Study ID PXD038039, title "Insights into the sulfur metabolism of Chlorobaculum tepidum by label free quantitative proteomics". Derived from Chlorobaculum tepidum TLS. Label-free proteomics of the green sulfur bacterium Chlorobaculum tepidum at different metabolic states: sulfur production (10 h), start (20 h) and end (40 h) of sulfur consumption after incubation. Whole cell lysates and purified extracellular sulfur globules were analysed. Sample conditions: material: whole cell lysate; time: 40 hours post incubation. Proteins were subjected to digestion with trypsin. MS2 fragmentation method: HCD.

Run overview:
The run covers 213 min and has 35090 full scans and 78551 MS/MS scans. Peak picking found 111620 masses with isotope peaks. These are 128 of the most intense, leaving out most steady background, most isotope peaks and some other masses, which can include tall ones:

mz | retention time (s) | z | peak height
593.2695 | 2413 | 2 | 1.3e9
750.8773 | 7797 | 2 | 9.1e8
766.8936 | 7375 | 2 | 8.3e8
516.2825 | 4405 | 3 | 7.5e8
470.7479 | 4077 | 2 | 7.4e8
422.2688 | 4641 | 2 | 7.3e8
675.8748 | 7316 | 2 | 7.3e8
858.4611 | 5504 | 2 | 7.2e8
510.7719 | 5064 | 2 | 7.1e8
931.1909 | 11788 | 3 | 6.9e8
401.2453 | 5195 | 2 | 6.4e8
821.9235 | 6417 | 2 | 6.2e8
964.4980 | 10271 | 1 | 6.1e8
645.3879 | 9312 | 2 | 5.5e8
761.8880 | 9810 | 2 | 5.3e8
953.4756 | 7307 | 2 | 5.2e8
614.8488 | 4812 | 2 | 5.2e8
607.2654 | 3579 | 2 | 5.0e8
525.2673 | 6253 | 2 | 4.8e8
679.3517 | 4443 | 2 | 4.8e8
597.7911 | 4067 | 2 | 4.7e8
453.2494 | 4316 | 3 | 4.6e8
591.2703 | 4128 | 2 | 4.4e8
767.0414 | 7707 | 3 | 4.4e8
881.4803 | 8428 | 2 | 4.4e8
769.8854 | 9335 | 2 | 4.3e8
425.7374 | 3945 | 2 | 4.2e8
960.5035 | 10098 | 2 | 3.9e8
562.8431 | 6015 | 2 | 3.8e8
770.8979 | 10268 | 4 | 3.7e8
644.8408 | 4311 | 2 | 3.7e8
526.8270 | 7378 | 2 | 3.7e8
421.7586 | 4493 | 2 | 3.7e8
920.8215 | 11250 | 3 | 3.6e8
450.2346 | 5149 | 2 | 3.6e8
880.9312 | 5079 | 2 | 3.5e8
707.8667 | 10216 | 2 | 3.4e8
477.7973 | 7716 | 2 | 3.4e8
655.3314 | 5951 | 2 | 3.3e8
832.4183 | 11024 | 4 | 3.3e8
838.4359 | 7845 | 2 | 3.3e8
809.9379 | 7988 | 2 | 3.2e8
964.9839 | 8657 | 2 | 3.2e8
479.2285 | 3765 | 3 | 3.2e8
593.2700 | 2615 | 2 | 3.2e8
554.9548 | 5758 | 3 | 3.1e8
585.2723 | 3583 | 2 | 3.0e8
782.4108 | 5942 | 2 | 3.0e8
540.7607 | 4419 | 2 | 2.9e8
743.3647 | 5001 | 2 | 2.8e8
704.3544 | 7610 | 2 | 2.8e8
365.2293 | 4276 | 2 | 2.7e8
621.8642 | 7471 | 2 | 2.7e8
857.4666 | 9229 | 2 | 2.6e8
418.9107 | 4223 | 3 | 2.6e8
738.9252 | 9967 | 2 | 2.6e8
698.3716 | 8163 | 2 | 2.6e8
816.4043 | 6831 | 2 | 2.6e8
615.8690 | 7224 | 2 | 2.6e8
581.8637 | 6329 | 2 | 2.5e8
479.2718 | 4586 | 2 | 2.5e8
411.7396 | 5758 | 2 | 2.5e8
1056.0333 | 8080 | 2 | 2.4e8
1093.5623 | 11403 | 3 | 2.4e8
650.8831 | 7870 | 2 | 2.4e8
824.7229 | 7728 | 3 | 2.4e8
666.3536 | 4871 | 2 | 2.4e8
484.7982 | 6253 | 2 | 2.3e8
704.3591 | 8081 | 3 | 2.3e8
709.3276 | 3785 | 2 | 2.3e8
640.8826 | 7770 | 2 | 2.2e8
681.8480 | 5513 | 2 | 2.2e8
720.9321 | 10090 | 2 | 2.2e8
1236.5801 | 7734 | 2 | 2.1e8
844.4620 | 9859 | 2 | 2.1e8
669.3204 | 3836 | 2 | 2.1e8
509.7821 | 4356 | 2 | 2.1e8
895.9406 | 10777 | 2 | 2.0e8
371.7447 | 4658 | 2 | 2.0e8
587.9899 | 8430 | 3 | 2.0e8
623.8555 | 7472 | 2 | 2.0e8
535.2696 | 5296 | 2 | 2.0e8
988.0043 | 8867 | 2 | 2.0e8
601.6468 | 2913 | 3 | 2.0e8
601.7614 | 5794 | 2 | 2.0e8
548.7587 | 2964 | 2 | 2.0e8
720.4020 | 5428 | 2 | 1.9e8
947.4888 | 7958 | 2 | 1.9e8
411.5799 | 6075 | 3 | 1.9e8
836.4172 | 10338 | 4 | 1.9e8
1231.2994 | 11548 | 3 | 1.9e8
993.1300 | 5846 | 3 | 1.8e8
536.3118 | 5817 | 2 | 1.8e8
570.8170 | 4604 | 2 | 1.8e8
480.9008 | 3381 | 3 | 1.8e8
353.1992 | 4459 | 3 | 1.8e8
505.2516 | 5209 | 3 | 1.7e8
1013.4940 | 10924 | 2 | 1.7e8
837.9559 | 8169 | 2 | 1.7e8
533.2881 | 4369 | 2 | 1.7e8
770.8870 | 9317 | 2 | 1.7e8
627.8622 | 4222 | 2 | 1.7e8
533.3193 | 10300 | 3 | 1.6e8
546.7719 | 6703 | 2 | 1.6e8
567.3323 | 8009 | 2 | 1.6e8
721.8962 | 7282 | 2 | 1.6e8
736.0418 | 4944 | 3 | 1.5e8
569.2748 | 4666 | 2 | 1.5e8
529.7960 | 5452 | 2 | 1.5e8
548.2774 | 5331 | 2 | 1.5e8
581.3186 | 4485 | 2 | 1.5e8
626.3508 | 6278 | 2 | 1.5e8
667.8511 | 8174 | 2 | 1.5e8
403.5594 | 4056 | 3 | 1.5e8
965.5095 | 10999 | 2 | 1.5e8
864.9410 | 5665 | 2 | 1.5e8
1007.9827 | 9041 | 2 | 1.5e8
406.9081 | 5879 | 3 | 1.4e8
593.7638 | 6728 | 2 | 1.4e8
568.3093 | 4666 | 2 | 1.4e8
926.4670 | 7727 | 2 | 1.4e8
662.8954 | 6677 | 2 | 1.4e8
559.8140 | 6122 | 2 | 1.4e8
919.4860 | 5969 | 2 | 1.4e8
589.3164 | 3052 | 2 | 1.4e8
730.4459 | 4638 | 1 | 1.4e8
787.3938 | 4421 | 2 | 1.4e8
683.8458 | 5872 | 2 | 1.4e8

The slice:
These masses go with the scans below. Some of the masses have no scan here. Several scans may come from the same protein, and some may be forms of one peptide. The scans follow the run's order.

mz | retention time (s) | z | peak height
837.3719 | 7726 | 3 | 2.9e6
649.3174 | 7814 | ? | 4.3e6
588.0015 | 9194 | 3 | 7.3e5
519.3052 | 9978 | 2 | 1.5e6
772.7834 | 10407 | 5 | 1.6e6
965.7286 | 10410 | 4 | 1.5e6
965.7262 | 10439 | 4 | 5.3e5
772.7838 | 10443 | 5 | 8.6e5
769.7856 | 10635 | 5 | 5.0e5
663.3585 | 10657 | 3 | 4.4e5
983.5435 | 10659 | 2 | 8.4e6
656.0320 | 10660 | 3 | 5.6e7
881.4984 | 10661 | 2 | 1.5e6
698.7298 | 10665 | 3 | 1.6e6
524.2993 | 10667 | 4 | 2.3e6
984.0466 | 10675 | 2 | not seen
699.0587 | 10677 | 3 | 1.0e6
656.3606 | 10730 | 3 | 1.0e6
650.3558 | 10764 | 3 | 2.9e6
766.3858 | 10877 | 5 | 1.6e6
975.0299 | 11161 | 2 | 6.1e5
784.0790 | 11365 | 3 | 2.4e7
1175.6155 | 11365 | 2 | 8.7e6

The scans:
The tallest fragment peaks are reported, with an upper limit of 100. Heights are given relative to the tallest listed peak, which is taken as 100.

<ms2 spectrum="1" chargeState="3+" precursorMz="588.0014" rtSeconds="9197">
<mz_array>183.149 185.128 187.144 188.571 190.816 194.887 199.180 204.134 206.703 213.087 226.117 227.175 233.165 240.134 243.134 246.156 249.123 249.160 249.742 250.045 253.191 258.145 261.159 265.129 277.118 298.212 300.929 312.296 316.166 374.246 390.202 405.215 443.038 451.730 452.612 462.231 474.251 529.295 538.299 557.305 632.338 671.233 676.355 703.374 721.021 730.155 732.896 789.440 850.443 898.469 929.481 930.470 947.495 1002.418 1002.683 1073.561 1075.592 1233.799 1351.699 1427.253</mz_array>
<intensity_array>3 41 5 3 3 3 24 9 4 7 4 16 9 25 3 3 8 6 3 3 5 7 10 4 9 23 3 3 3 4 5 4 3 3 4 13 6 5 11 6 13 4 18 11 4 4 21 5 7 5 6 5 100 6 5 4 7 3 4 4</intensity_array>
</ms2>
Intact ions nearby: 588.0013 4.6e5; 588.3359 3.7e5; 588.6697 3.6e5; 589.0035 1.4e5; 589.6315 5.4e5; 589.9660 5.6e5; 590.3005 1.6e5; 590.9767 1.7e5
Rank 1: ALLLFEKPFAGINGSGK
Conf.: firm, 99%
Explained peaks: 204.134: y2 | 462.231: y5 | 632.338: y7 | 703.374: y8 | 850.443: y9 | 947.495: y10 | 474.251: y10++ | 1075.592: y11 | 538.299: y11++ | 1351.699: y13 | 676.355: y13++ | 732.896: y14++ | 789.440: y15++ | 185.128: b2 | 298.212: b3 | 557.305: y6-H2O | 929.481: y10-H2O | 930.470: y10-NH3 | 529.295: y11-H2O++ | 199.180: LL-CO internal | 227.175: LL internal | 233.165: LF-CO internal | 240.134: EK-H2O internal | 249.123: FE-CO internal | 258.145: EK internal | 261.159: LF internal | 277.118: FE internal | 316.166: PFA internal | 374.246: LLF internal | 390.202: LFE internal | 405.215: FEK internal

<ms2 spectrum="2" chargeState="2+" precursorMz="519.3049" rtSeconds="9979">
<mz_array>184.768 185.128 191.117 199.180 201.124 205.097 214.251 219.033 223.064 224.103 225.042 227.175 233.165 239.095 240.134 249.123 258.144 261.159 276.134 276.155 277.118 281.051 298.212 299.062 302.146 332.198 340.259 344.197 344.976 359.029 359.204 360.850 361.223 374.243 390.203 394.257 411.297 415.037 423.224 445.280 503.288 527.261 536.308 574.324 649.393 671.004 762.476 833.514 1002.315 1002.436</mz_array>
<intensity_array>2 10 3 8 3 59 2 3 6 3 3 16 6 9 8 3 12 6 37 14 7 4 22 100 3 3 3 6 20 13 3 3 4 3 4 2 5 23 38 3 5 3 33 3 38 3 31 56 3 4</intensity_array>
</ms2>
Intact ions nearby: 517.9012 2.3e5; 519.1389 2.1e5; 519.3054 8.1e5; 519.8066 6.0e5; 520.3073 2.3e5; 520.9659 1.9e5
Rank 1: GFALLLFEK
Conf.: firm, 99%
Explained peaks: 276.155: y2 | 423.224: y3 | 536.308: y4 | 649.393: y5 | 762.476: y6 | 833.514: y7 | 205.097: b2 | 276.134: b3 | 258.144: y2-H2O | 185.128: AL internal | 199.180: LL-CO internal | 227.175: LL internal | 233.165: LF-CO internal | 249.123: FE-CO internal | 261.159: LF internal | 277.118: FE internal | 298.212: ALL internal | 332.198: FAL internal | 340.259: LLL internal | 374.243: LLF internal | 390.203: LFE internal | 411.297: ALLL internal | 445.280: FALL internal | 503.288: LLFE internal

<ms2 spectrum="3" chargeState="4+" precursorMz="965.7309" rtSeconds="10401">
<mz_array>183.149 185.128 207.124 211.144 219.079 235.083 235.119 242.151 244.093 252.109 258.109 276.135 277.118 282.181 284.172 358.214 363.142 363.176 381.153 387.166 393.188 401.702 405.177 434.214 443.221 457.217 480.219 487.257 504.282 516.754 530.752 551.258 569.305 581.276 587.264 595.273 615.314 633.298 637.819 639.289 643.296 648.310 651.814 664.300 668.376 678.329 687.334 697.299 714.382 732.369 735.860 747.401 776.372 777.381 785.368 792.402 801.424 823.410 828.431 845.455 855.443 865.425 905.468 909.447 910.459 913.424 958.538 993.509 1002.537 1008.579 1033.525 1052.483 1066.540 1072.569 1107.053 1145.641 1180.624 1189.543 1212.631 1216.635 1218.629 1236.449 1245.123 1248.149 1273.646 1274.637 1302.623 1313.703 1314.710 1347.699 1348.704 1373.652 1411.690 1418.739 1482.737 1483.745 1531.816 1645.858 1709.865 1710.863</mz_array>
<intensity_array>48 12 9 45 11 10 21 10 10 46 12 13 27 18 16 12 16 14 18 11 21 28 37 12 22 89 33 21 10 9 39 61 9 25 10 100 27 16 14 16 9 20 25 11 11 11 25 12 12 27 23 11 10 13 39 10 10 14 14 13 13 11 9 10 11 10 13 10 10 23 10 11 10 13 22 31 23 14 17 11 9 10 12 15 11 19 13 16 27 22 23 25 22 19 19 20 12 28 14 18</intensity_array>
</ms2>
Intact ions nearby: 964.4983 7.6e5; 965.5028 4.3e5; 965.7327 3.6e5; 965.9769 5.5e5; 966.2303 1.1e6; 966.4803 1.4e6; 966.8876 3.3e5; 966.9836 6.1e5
Rank 1: HNEVAPHQFEIAPIFEQVNLASDHNLLVM(+15.99)EVM(+15.99)R
Conf.: firm, 99%
Explained peaks: 697.299: y5 | 909.447: y7 | 1273.646: y10 | 252.109: b2 | 381.153: b3 | 480.219: b4 | 551.258: b5 | 276.135: b5++ | 648.310: b6 | 785.368: b7 | 393.188: b7++ | 913.424: b8 | 457.217: b8++ | 530.752: b9++ | 1189.543: b10 | 595.273: b10++ | 1302.623: b11 | 651.814: b11++ | 1373.652: b12 | 687.334: b12++ | 735.860: b13++ | 792.402: b14++ | 633.298: y5-CH4SO | 732.369: y6-CH4SO | 845.455: y7-CH4SO | 958.538: y8-CH4SO | 1482.737: y13-CH4SO | 1709.865: y15-CH4SO | 235.083: b2-NH3 | 363.142: b3-H2O | 643.296: b11-NH3++ | 678.329: b12-H2O++ | 282.181: IAP internal | 358.214: PIF internal | 363.176: PHQ internal | 387.166: QFE-H2O internal | 405.177: QFE internal | 434.214: APHQ internal | 487.257: PIFE internal | 615.314: PIFEQ internal | 639.289: PHQFE internal | 714.382: PIFEQV internal | 1483.745: y13-CH4SO iso1 | 1710.863: y15-CH4SO iso1

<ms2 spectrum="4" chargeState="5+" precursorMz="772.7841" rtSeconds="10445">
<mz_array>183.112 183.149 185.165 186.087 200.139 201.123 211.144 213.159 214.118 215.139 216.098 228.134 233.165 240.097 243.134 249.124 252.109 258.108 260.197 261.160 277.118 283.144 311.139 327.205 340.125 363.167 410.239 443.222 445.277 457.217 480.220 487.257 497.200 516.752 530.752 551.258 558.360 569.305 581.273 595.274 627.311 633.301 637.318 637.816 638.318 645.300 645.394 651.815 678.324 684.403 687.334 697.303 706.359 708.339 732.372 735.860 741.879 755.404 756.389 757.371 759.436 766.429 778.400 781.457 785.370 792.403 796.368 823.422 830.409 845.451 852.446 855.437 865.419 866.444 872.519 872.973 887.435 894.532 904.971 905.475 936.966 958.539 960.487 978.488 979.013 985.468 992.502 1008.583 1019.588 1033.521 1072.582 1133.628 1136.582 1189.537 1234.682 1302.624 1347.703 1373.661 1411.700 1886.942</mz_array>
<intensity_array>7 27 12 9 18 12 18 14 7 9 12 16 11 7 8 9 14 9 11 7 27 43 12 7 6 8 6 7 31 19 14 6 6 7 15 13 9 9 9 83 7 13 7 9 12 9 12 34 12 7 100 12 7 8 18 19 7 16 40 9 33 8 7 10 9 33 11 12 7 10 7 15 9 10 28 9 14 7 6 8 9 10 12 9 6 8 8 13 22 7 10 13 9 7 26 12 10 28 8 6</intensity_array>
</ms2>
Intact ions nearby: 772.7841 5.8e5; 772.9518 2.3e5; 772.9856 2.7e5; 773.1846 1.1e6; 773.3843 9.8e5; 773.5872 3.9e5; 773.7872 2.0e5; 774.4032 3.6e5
Same neutral mass as scan 3, at another charge. Recurring here: that scan's b10++, b11, b11++, b12, b12++, b13++, b14++ and y5.
Rank 1: HNEVAPHQFEIAPIFEQVNLASDHNLLVM(+15.99)EVM(+15.99)R
Conf.: firm, 99%
Explained peaks: 697.303: y5 | 796.368: y6 | 1136.582: y9 | 637.318: y10++ | 830.409: y14++ | 887.435: y15++ | 936.966: y16++ | 252.109: b2 | 480.220: b4 | 551.258: b5 | 785.370: b7 | 457.217: b8++ | 530.752: b9++ | 1189.537: b10 | 595.274: b10++ | 1302.624: b11 | 651.815: b11++ | 1373.661: b12 | 687.334: b12++ | 735.860: b13++ | 792.403: b14++ | 633.301: y5-CH4SO | 732.372: y6-CH4SO | 845.451: y7-CH4SO | 958.539: y8-CH4SO | 1072.582: y9-CH4SO | 1411.700: y12-CH4SO | 855.437: y15-CH4SO++ | 904.971: y16-CH4SO++ | 678.324: b12-H2O++ | 757.371: a7 | 327.205: VNL internal | 340.125: SDH internal | 487.257: PIFE internal | 637.816: y10++ iso1 | 638.318: y10++ iso2 | 905.475: y16-CH4SO++ iso1

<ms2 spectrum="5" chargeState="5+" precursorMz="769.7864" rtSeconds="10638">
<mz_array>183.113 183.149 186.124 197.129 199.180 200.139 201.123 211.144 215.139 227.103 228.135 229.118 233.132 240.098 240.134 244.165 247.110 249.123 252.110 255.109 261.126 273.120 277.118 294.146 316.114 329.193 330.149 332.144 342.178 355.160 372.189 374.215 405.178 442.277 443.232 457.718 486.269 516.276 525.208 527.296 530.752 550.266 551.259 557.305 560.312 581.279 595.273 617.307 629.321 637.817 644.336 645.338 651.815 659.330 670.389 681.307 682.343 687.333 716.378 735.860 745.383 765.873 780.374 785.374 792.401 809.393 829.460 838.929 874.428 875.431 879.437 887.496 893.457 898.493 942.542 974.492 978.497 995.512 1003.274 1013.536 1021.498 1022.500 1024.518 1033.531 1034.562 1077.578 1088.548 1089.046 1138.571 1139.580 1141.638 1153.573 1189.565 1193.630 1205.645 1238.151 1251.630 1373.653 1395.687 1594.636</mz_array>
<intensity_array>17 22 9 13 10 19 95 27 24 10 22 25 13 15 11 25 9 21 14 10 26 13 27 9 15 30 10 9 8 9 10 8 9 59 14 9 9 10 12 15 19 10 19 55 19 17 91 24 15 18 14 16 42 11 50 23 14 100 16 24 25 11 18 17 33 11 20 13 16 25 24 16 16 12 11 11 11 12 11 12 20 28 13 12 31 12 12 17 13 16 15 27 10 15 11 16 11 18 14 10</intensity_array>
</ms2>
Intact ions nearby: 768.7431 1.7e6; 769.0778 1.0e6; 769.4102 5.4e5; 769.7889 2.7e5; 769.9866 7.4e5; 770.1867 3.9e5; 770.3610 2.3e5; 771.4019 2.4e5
Rank 1: HNEVAPHQFEIAPIFEQVNLASDHNLLVMEVM(+15.99)R selected as M+1
Conf.: good, 95%
Explained peaks: 550.266: y4 | 681.307: y5 | 780.374: y6 | 893.457: y7 | 629.321: y10++ | 765.873: y13++ | 879.437: y15++ | 252.110: b2 | 551.259: b5 | 785.374: b7 | 530.752: b9++ | 595.273: b10++ | 651.815: b11++ | 1373.653: b12 | 687.333: b12++ | 735.860: b13++ | 792.401: b14++ | 486.269: y4-CH4SO | 617.307: y5-CH4SO | 716.378: y6-CH4SO | 829.460: y7-CH4SO | 942.542: y8-CH4SO | 342.178: QVN internal | 405.178: QFE internal

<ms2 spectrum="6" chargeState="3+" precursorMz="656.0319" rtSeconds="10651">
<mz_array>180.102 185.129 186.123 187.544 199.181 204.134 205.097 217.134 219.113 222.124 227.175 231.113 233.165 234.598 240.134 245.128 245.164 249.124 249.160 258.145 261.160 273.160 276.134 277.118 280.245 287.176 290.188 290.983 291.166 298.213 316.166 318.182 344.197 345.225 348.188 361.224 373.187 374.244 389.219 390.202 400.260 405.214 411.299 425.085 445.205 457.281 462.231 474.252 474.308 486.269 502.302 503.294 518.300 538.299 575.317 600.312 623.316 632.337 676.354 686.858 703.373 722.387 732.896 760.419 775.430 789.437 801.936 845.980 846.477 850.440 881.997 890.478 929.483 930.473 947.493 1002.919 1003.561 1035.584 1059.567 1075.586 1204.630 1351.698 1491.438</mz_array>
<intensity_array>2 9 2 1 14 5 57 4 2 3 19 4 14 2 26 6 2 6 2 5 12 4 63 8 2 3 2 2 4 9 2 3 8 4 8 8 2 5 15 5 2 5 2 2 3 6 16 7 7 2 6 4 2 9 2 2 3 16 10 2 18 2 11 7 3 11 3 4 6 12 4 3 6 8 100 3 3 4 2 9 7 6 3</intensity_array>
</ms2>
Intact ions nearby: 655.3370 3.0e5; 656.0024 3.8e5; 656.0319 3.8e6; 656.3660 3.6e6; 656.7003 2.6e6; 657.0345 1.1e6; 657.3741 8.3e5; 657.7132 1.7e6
Relative to scan 1, this peptide measures about 204.09 Da heavier. Shared peaks include scan 1's y10, y10++, y11, y11++, y13, y13++, y14++ and y15++. Moved by the same mass: that scan's b2 to 389.219 (b4 here), b3 to 502.302 (b5 here).
Rank 1: GFALLLFEKPFAGINGSGK
Conf.: firm, 99%
Explained peaks: 204.134: y2 | 291.166: y3 | 348.188: y4 | 462.231: y5 | 575.317: y6 | 632.337: y7 | 703.373: y8 | 850.440: y9 | 947.493: y10 | 474.252: y10++ | 1075.586: y11 | 538.299: y11++ | 1204.630: y12 | 1351.698: y13 | 676.354: y13++ | 732.896: y14++ | 789.437: y15++ | 845.980: y16++ | 205.097: b2 | 276.134: b3 | 389.219: b4 | 502.302: b5 | 186.123: y2-H2O | 445.205: y5-NH3 | 929.483: y10-H2O | 930.473: y10-NH3 | 361.224: a4 | 474.308: a5 | 185.129: AL internal | 199.181: LL-CO internal | 217.134: PF-CO internal | 219.113: FA internal | 227.175: LL internal | 233.165: LF-CO internal | 240.134: EK-H2O internal | 245.128: PF internal | 249.124: FE-CO internal | 258.145: EK internal | 261.160: LF internal | 277.118: FE internal | 298.213: ALL internal | 316.166: PFA internal | 373.187: PFAG internal | 374.244: LLF internal | 390.202: LFE internal | 405.214: FEK internal | 411.299: ALLL internal | 486.269: PFAGI internal | 518.300: LFEK internal | 600.312: PFAGIN internal | 846.477: y16++ iso1

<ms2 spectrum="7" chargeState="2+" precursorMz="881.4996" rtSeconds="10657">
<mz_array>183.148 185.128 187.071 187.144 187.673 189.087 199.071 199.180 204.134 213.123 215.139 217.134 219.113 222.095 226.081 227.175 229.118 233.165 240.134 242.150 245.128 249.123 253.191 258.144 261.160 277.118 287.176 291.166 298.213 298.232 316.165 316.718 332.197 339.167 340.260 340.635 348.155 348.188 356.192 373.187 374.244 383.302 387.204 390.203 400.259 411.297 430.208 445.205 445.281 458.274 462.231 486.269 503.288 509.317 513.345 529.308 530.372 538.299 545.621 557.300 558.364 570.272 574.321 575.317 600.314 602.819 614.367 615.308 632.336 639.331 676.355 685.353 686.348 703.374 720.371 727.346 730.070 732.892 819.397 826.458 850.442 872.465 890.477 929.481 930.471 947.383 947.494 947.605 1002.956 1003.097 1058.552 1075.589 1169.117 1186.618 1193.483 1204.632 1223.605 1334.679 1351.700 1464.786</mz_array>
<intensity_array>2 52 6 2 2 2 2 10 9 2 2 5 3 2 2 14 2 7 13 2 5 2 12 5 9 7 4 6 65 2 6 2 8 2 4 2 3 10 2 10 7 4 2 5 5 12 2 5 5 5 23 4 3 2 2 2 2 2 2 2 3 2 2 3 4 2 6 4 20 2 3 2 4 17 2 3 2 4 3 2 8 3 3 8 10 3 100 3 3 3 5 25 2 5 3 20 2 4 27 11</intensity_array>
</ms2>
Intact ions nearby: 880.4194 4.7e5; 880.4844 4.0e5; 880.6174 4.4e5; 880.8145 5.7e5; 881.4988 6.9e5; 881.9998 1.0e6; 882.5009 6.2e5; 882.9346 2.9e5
The same neutral mass as scan 1, in a different charge state, but 24 min later. Shared peaks include that scan's y8, y9, y10, y11, y11++, y13, y13++ and y14++.
Rank 1: ALLLFEKPFAGINGSGK
Conf.: firm, 99%
Explained peaks: 204.134: y2 | 291.166: y3 | 348.188: y4 | 462.231: y5 | 575.317: y6 | 632.336: y7 | 703.374: y8 | 850.442: y9 | 947.494: y10 | 1075.589: y11 | 538.299: y11++ | 1204.632: y12 | 602.819: y12++ | 1351.700: y13 | 676.355: y13++ | 1464.786: y14 | 732.892: y14++ | 185.128: b2 | 298.213: b3 | 411.297: b4 | 558.364: b5 | 445.205: y5-NH3 | 557.300: y6-H2O | 615.308: y7-NH3 | 686.348: y8-NH3 | 929.481: y10-H2O | 930.471: y10-NH3 | 1186.618: y12-H2O | 1334.679: y13-NH3 | 383.302: a4 | 530.372: a5 | 199.180: LL-CO internal | 217.134: PF-CO internal | 219.113: FA internal | 227.175: LL internal | 233.165: LF-CO internal | 240.134: EK-H2O internal | 242.150: AGI internal | 245.128: PF internal | 249.123: FE-CO internal | 258.144: EK internal | 261.160: LF internal | 277.118: FE internal | 316.165: PFA internal | 340.260: LLL internal | 356.192: AGIN internal | 373.187: PFAG internal | 374.244: LLF internal | 390.203: LFE internal | 486.269: PFAGI internal | 503.288: LLFE internal | 600.314: PFAGIN internal

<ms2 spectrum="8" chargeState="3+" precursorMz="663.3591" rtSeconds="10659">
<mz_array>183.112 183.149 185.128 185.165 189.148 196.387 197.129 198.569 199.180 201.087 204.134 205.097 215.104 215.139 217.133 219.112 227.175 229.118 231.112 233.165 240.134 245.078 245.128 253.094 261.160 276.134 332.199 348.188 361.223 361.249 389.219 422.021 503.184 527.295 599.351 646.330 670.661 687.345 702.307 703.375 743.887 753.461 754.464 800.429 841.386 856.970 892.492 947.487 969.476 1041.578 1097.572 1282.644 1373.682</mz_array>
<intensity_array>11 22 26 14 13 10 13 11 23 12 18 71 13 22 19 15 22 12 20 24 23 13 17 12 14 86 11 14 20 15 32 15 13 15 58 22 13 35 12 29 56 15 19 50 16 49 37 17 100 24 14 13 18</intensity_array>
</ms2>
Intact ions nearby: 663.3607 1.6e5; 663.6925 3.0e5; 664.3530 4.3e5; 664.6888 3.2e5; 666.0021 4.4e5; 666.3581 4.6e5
Compared with scan 6, the neutral mass is about 21.98 Da heavier. Shared peaks include that scan's b2, b3, b4, y2, y4, y8 and y10. Shifted by that mass, divided by the ion's charge: that scan's y13 to 1373.682, y13++ to 687.345, y14++ to 743.887, y15++ to 800.429, y16++ to 856.970.
Rank 1: GFALLLFEKPFAGINGSGK and a sodium ion in place of a proton (+21.982 Da), position not fixed by the fragments
Conf.: good, 90%
Explained peaks: 204.134: y2 | 348.188: y4 | 703.375: y8 | 947.487: y10 | 1373.682: y13 | 687.345: y13++ | 743.887: y14++ | 800.429: y15++ | 856.970: y16++ | 892.492: y17++ | 205.097: b2 | 276.134: b3 | 389.219: b4 | 1041.578: b9 | 361.223: a4 | 185.128: AL internal | 199.180: LL-CO internal | 217.133: PF-CO internal | 219.112: FA internal | 227.175: LL internal | 233.165: LF-CO internal | 245.128: PF internal | 261.160: LF internal | 332.199: FAL internal

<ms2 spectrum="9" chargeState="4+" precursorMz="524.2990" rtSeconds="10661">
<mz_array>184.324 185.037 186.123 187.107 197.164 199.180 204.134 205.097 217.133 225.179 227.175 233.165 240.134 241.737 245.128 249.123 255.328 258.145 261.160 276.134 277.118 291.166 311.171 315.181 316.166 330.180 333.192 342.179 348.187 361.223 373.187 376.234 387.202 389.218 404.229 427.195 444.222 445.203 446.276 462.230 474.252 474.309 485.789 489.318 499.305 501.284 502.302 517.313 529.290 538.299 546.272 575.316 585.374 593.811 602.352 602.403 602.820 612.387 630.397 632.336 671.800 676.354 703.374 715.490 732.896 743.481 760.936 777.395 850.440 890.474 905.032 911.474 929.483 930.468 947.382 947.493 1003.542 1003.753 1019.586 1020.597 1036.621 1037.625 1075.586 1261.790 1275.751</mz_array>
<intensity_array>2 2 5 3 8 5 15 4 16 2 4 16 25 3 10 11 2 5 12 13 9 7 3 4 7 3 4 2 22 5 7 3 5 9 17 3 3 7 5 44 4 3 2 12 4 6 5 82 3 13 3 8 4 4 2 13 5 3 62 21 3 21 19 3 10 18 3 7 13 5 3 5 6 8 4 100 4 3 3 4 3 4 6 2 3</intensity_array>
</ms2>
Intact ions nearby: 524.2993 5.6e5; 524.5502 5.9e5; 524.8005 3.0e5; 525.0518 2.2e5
Against scan 6, this peptide measures about 128.09 Da heavier. The peaks in common include that scan's y8, y9, y10, y10++, y11, y11++, y13++ and y14++. Shifted by that mass: that scan's b2 to 333.192 (b3 here), b3 to 404.229 (b4 here), b4 to 517.313 (b5 here), b5 to 630.397 (b6 here).
Rank 1: KGFALLLFEKPFAGINGSGK
Conf.: firm, 99%
Explained peaks: 204.134: y2 | 291.166: y3 | 348.187: y4 | 462.230: y5 | 575.316: y6 | 632.336: y7 | 703.374: y8 | 850.440: y9 | 947.493: y10 | 474.252: y10++ | 1075.586: y11 | 538.299: y11++ | 602.820: y12++ | 676.354: y13++ | 732.896: y14++ | 186.123: b2 | 333.192: b3 | 404.229: b4 | 517.313: b5 | 630.397: b6 | 743.481: b7 | 1019.586: b9 | 187.107: y2-NH3 | 330.180: y4-H2O | 444.222: y5-H2O | 445.203: y5-NH3 | 929.483: y10-H2O | 930.468: y10-NH3 | 529.290: y11-H2O++ | 593.811: y12-H2O++ | 315.181: b3-H2O | 316.166: b3-NH3 | 387.202: b4-NH3 | 499.305: b5-H2O | 612.387: b6-H2O | 376.234: a4 | 489.318: a5 | 602.403: a6 | 715.490: a7 | 199.180: LL-CO internal | 205.097: GF internal | 217.133: PF-CO internal | 227.175: LL internal | 233.165: LF-CO internal | 240.134: EK-H2O internal | 245.128: PF internal | 249.123: FE-CO internal | 258.145: EK internal | 261.160: LF internal | 276.134: GFA internal | 277.118: FE internal | 342.179: GING internal | 373.187: PFAG internal | 389.218: GFAL internal | 1020.597: b9 iso1

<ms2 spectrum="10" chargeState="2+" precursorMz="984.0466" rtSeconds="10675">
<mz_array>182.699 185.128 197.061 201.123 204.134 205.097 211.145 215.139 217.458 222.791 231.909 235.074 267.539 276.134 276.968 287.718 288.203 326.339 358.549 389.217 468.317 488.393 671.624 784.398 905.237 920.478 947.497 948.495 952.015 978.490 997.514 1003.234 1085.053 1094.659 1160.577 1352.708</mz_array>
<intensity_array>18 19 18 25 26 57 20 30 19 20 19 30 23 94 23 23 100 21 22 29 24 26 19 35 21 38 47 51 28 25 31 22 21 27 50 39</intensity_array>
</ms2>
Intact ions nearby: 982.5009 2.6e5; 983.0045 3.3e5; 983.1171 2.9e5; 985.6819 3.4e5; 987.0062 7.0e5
Rank 1: GFALLLFEKPFAGINGSGK selected as M+1
Conf.: tentative, 60%
Explained peaks: 204.134: y2 | 947.497: y10 | 205.097: b2 | 276.134: b3 | 389.217: b4 | 948.495: y10 iso1

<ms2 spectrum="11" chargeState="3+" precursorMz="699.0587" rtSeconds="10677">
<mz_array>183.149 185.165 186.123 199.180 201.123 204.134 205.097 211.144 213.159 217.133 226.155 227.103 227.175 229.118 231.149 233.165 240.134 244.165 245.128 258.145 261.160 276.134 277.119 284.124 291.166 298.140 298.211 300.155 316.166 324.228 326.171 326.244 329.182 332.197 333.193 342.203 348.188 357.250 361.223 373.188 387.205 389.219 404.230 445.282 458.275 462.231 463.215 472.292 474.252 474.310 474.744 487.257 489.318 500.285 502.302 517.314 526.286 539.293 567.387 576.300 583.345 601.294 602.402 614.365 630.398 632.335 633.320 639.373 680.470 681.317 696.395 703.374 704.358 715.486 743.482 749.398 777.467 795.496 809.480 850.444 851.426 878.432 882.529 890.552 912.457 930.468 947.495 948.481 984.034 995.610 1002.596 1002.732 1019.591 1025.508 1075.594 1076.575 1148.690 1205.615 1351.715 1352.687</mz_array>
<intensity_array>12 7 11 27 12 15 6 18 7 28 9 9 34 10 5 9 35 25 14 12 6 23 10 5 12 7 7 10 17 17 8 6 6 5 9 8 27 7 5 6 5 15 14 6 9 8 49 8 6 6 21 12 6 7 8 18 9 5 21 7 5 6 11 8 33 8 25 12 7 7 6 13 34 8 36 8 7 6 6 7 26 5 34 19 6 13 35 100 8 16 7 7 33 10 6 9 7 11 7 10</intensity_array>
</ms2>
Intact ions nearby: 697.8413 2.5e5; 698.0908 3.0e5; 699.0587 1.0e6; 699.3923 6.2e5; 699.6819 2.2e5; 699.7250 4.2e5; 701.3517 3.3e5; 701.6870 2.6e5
Compared with scan 9, this peptide measures about 0.99 Da heavier. The peaks in common include scan 9's b4, b5, b6, b7, b9, y2, y3 and y4. Moved by the same mass: that scan's y5 to 463.215, y6 to 576.300, y7 to 633.320, y8 to 704.358, y9 to 851.426.
Rank 1: KGFALLLFEKPFAGIN(+0.98)GSGK
Conf.: firm, 98%
Explained peaks: 204.134: y2 | 291.166: y3 | 348.188: y4 | 463.215: y5 | 576.300: y6 | 633.320: y7 | 704.358: y8 | 851.426: y9 | 948.481: y10 | 474.744: y10++ | 1076.575: y11 | 1205.615: y12 | 1352.687: y13 | 984.034: y19++ | 186.123: b2 | 333.193: b3 | 404.230: b4 | 517.314: b5 | 630.398: b6 | 743.482: b7 | 890.552: b8 | 1019.591: b9 | 930.468: y10-H2O | 316.166: b3-NH3 | 387.205: b4-NH3 | 500.285: b5-NH3 | 614.365: b11-NH3++ | 489.318: a5 | 602.402: a6 | 715.486: a7 | 199.180: LL-CO internal | 201.123: IN(+0.98)-CO internal | 205.097: GF internal | 217.133: PF-CO internal | 226.155: KP internal | 227.175: LL internal | 229.118: IN(+0.98) internal | 233.165: LF-CO internal | 240.134: EK-H2O internal | 245.128: PF internal | 258.145: EK internal | 261.160: LF internal | 276.134: GFA internal | 277.119: FE internal | 298.211: ALL internal | 332.197: FAL internal | 373.188: PFAG internal | 389.219: GFAL internal | 445.282: FALL internal | 601.294: PFAGIN(+0.98) internal

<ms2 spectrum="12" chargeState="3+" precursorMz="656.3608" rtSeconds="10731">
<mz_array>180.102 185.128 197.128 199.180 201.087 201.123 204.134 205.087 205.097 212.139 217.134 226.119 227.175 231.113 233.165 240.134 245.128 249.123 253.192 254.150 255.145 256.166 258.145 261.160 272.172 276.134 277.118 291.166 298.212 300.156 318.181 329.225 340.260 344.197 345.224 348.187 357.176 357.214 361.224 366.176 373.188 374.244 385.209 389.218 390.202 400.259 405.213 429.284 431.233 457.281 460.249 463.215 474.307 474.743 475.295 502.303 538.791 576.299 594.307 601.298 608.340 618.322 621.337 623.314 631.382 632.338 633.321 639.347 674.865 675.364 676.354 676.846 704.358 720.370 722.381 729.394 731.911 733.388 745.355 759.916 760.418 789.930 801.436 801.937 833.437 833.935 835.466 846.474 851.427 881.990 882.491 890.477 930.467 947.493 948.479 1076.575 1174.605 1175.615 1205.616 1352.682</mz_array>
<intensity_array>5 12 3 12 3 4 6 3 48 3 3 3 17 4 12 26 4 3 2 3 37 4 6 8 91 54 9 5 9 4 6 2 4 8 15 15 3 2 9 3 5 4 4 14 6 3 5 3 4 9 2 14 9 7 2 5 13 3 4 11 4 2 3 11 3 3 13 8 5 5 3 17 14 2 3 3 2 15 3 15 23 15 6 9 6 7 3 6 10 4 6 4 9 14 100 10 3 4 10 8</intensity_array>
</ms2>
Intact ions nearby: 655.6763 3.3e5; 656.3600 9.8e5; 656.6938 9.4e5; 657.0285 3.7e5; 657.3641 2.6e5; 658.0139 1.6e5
Compared with scan 6, this peptide measures about 0.99 Da heavier. The peaks in common include that scan's b2, b3, b4, b5, y2, y3 and y4. Shifted by that mass: scan 6's y5 to 463.215, y6 to 576.299, y7 to 633.321, y8 to 704.358, y9 to 851.427.
Rank 1: GFALLLFEKPFAGIN(+0.98)GSGK
Conf.: firm, 99%
Explained peaks: 204.134: y2 | 291.166: y3 | 348.187: y4 | 463.215: y5 | 576.299: y6 | 633.321: y7 | 704.358: y8 | 851.427: y9 | 948.479: y10 | 474.743: y10++ | 1076.575: y11 | 538.791: y11++ | 1205.616: y12 | 1352.682: y13 | 676.846: y13++ | 733.388: y14++ | 789.930: y15++ | 846.474: y16++ | 881.990: y17++ | 205.097: b2 | 276.134: b3 | 389.218: b4 | 502.303: b5 | 930.467: y10-H2O | 594.307: y12-H2O++ | 801.436: b15-H2O++ | 801.937: b15-NH3++ | 361.224: a4 | 474.307: a5 | 185.128: AL internal | 199.180: LL-CO internal | 217.134: PF-CO internal | 227.175: LL internal | 233.165: LF-CO internal | 240.134: EK-H2O internal | 245.128: PF internal | 249.123: FE-CO internal | 258.145: EK internal | 261.160: LF internal | 277.118: FE internal | 298.212: ALL internal | 340.260: LLL internal | 357.176: AGIN(+0.98) internal | 373.188: PFAG internal | 374.244: LLF internal | 390.202: LFE internal | 405.213: FEK internal | 601.298: PFAGIN(+0.98) internal | 882.491: y17++ iso1

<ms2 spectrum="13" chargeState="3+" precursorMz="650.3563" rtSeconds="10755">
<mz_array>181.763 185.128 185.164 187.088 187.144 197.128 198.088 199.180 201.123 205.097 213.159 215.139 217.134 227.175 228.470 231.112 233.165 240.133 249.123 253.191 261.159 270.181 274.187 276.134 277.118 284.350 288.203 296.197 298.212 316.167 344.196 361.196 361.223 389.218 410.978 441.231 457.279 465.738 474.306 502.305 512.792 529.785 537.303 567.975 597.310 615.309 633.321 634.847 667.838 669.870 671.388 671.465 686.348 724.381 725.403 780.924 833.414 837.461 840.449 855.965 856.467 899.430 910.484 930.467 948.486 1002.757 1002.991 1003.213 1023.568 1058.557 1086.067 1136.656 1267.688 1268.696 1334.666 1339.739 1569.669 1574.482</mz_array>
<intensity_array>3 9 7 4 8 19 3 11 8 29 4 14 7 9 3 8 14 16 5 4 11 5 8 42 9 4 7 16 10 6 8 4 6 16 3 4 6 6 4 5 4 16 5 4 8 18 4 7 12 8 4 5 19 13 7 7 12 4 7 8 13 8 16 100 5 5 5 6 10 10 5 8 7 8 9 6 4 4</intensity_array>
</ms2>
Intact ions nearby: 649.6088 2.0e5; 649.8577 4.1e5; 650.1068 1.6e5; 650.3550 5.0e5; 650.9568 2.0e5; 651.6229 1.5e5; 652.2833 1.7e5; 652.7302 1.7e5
Against scan 6, this peptide measures about 17.03 Da lighter. Shared peaks include scan 6's b2, b3, b4 and b5. Shifted by that mass, divided by the ion's charge: scan 6's y7 to 615.309, y8 to 686.348, y9 to 833.414, y10 to 930.467, y10++ to 465.738.
Rank 1: GFALLLFEKPFAGIN(-17.03)GSGK
Conf.: fair, 70%
Explained peaks: 615.309: y7 | 686.348: y8 | 833.414: y9 | 930.467: y10 | 465.738: y10++ | 1058.557: y11 | 529.785: y11++ | 1334.666: y13 | 667.838: y13++ | 724.381: y14++ | 780.924: y15++ | 837.461: y16++ | 205.097: b2 | 276.134: b3 | 389.218: b4 | 502.305: b5 | 187.088: b2-H2O | 361.223: a4 | 474.306: a5 | 185.128: AL internal | 199.180: LL-CO internal | 227.175: LL internal | 233.165: LF-CO internal | 249.123: FE-CO internal | 261.159: LF internal | 277.118: FE internal | 298.212: ALL internal | 316.167: PFA internal

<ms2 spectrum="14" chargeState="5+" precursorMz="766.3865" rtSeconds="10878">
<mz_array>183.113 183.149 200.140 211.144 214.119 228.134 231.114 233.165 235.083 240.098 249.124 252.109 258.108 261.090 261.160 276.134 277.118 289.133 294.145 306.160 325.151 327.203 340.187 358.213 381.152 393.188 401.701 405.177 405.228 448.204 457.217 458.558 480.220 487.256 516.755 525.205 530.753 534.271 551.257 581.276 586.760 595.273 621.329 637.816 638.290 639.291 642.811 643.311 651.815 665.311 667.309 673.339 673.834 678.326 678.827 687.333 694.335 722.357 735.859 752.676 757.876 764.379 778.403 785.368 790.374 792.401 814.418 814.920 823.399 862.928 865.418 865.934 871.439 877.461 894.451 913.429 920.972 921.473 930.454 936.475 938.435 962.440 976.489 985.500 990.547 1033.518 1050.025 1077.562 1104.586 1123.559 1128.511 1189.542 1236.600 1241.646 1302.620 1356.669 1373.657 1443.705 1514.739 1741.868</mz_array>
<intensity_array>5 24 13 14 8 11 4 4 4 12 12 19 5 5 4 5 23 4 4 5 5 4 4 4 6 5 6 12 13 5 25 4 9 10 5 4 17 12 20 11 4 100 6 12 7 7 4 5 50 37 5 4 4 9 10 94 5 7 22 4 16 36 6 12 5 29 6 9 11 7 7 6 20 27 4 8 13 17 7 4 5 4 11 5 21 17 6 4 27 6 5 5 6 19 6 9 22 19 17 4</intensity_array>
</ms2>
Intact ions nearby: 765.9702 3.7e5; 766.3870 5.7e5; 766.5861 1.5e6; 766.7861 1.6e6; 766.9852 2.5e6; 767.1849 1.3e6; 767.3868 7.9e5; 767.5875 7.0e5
Against scan 4, the neutral mass is about 31.99 Da lighter. Recurring here: scan 4's b10, b10++, b11, b11++, b12, b12++, b13++ and b14++. Moved by the same mass, divided by the ion's charge: scan 4's y5 to 665.311, y6 to 764.379, y9 to 1104.586, y10++ to 621.329, y14++ to 814.418.
Rank 1: HNEVAPHQFEIAPIFEQVNLASDHNLLVMEVMR
Conf.: firm, 99%
Explained peaks: 306.160: y2 | 405.228: y3 | 534.271: y4 | 665.311: y5 | 764.379: y6 | 877.461: y7 | 990.547: y8 | 1104.586: y9 | 1241.646: y10 | 621.329: y10++ | 1356.669: y11 | 1443.705: y12 | 722.357: y12++ | 1514.739: y13 | 757.876: y13++ | 814.418: y14++ | 1741.868: y15 | 871.439: y15++ | 920.972: y16++ | 252.109: b2 | 381.152: b3 | 480.220: b4 | 551.257: b5 | 276.134: b5++ | 785.368: b7 | 393.188: b7++ | 913.429: b8 | 457.217: b8++ | 530.753: b9++ | 1189.542: b10 | 595.273: b10++ | 1302.620: b11 | 651.815: b11++ | 1373.657: b12 | 687.333: b12++ | 458.558: b12+++ | 735.859: b13++ | 792.401: b14++ | 865.934: b15++ | 930.454: b16++ | 289.133: y2-NH3 | 862.928: y15-NH3++ | 976.489: y17-NH3++ | 235.083: b2-NH3 | 586.760: b10-NH3++ | 642.811: b11-H2O++ | 678.326: b12-H2O++ | 183.149: PI-CO internal | 200.140: QV-CO internal | 211.144: PI internal | 214.119: VN internal | 228.134: QV internal | 231.114: VM internal | 233.165: IF-CO internal | 240.098: EQ-H2O internal | 249.124: FE-CO internal | 258.108: EQ internal | 261.090: ME internal | 261.160: IF internal | 277.118: FE internal | 327.203: VNL internal | 358.213: PIF internal | 405.177: QFE internal | 487.256: PIFE internal | 639.291: PHQFE internal | 643.311: b11-H2O++ iso1 | 678.827: b12-H2O++ iso1 | 814.920: y14++ iso1 | 921.473: y16++ iso1

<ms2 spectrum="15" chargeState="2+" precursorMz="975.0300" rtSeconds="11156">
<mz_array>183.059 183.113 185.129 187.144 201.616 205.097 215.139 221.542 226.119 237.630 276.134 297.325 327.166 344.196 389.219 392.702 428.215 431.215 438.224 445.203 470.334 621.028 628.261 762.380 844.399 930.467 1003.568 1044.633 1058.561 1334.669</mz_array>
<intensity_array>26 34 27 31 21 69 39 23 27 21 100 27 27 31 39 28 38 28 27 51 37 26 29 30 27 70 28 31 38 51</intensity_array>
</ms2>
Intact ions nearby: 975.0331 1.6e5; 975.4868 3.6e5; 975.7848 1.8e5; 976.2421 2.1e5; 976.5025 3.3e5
Rank 1: GFALLLFEKPFAGIN(-17.03)GSGK
Conf.: speculative, 35%
Explained peaks: 445.203: y5 | 930.467: y10 | 1058.561: y11 | 1334.669: y13 | 205.097: b2 | 276.134: b3 | 389.219: b4

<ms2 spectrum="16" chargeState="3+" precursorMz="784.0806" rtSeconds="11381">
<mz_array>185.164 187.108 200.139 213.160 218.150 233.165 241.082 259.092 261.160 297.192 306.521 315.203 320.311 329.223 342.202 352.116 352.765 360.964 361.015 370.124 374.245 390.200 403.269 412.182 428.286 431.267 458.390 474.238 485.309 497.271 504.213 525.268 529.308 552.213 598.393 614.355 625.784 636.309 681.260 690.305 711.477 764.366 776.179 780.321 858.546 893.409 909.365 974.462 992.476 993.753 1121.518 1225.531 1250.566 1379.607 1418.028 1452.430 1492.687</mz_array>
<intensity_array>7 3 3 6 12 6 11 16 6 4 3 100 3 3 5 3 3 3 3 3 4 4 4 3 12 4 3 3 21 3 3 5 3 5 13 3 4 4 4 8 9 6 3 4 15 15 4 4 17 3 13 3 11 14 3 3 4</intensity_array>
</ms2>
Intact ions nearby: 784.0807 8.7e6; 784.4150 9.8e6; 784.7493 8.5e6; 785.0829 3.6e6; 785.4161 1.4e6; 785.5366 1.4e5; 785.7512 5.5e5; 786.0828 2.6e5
Rank 1: VLEFM(+15.99)QEVEEELFLLGIPAK
Conf.: firm, 99%
Explained peaks: 218.150: y2 | 315.203: y3 | 428.286: y4 | 485.309: y5 | 598.393: y6 | 711.477: y7 | 858.546: y8 | 213.160: b2 | 342.202: b3 | 636.309: b5 | 764.366: b6 | 893.409: b7 | 992.476: b8 | 1121.518: b9 | 1250.566: b10 | 1379.607: b11 | 1492.687: b12 | 200.139: y2-H2O | 297.192: y3-H2O | 974.462: b8-H2O | 185.164: a2 | 233.165: LF-CO internal | 241.082: EE-H2O internal | 259.092: EE internal | 261.160: LF internal | 374.245: LFL internal | 390.200: LEF internal | 431.267: FLLG internal | 504.213: M(+15.99)QEV internal | 552.213: EFM(+15.99)Q internal

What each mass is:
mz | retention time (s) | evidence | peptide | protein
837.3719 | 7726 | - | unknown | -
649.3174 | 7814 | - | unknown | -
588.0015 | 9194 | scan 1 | ALLLFEKPFAGINGSGK | glnA
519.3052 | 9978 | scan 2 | GFALLLFEK | glnA
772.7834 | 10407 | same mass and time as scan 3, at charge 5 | HNEVAPHQFEIAPIFEQVNLASDHNLLVM(+15.99)EVM(+15.99)R | glnA
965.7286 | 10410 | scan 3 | HNEVAPHQFEIAPIFEQVNLASDHNLLVM(+15.99)EVM(+15.99)R | glnA
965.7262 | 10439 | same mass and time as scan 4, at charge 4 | HNEVAPHQFEIAPIFEQVNLASDHNLLVM(+15.99)EVM(+15.99)R | glnA
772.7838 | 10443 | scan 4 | HNEVAPHQFEIAPIFEQVNLASDHNLLVM(+15.99)EVM(+15.99)R | glnA
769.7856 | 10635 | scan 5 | HNEVAPHQFEIAPIFEQVNLASDHNLLVMEVM(+15.99)R selected as M+1 | glnA
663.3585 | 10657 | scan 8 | GFALLLFEKPFAGINGSGK plus a sodium ion in place of a proton (+21.982 Da), site not determined | glnA
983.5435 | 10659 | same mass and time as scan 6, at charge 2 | GFALLLFEKPFAGINGSGK | glnA
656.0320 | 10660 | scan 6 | GFALLLFEKPFAGINGSGK | glnA
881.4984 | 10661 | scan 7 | ALLLFEKPFAGINGSGK | glnA
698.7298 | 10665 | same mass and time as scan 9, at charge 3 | KGFALLLFEKPFAGINGSGK | glnA
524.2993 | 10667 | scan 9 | KGFALLLFEKPFAGINGSGK | glnA
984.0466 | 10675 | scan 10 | GFALLLFEKPFAGINGSGK selected as M+1 (uncertain) | glnA, if the peptide is right
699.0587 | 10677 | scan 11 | KGFALLLFEKPFAGIN(+0.98)GSGK | glnA
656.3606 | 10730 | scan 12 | GFALLLFEKPFAGIN(+0.98)GSGK | glnA
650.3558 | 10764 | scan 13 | GFALLLFEKPFAGIN(-17.03)GSGK (uncertain) | glnA, if the peptide is right
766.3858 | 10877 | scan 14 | HNEVAPHQFEIAPIFEQVNLASDHNLLVMEVMR | glnA
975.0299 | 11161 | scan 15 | GFALLLFEKPFAGIN(-17.03)GSGK (only a guess) | glnA, if the peptide is right
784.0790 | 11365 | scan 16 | VLEFM(+15.99)QEVEEELFLLGIPAK | glnA
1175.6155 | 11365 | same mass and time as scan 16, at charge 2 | VLEFM(+15.99)QEVEEELFLLGIPAK | glnA

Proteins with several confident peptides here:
- Scans 1, 2, 3, 4, 5, 6, 7, 8, 9, 11, 12, 14 and 16: 6 peptides of Glutamine synthetase (glnA, Q8KCK4). These scans cover residues 249-268, 271-303 and 309-328 of its 714 residues. Scans 10, 13 and 15 may belong here too.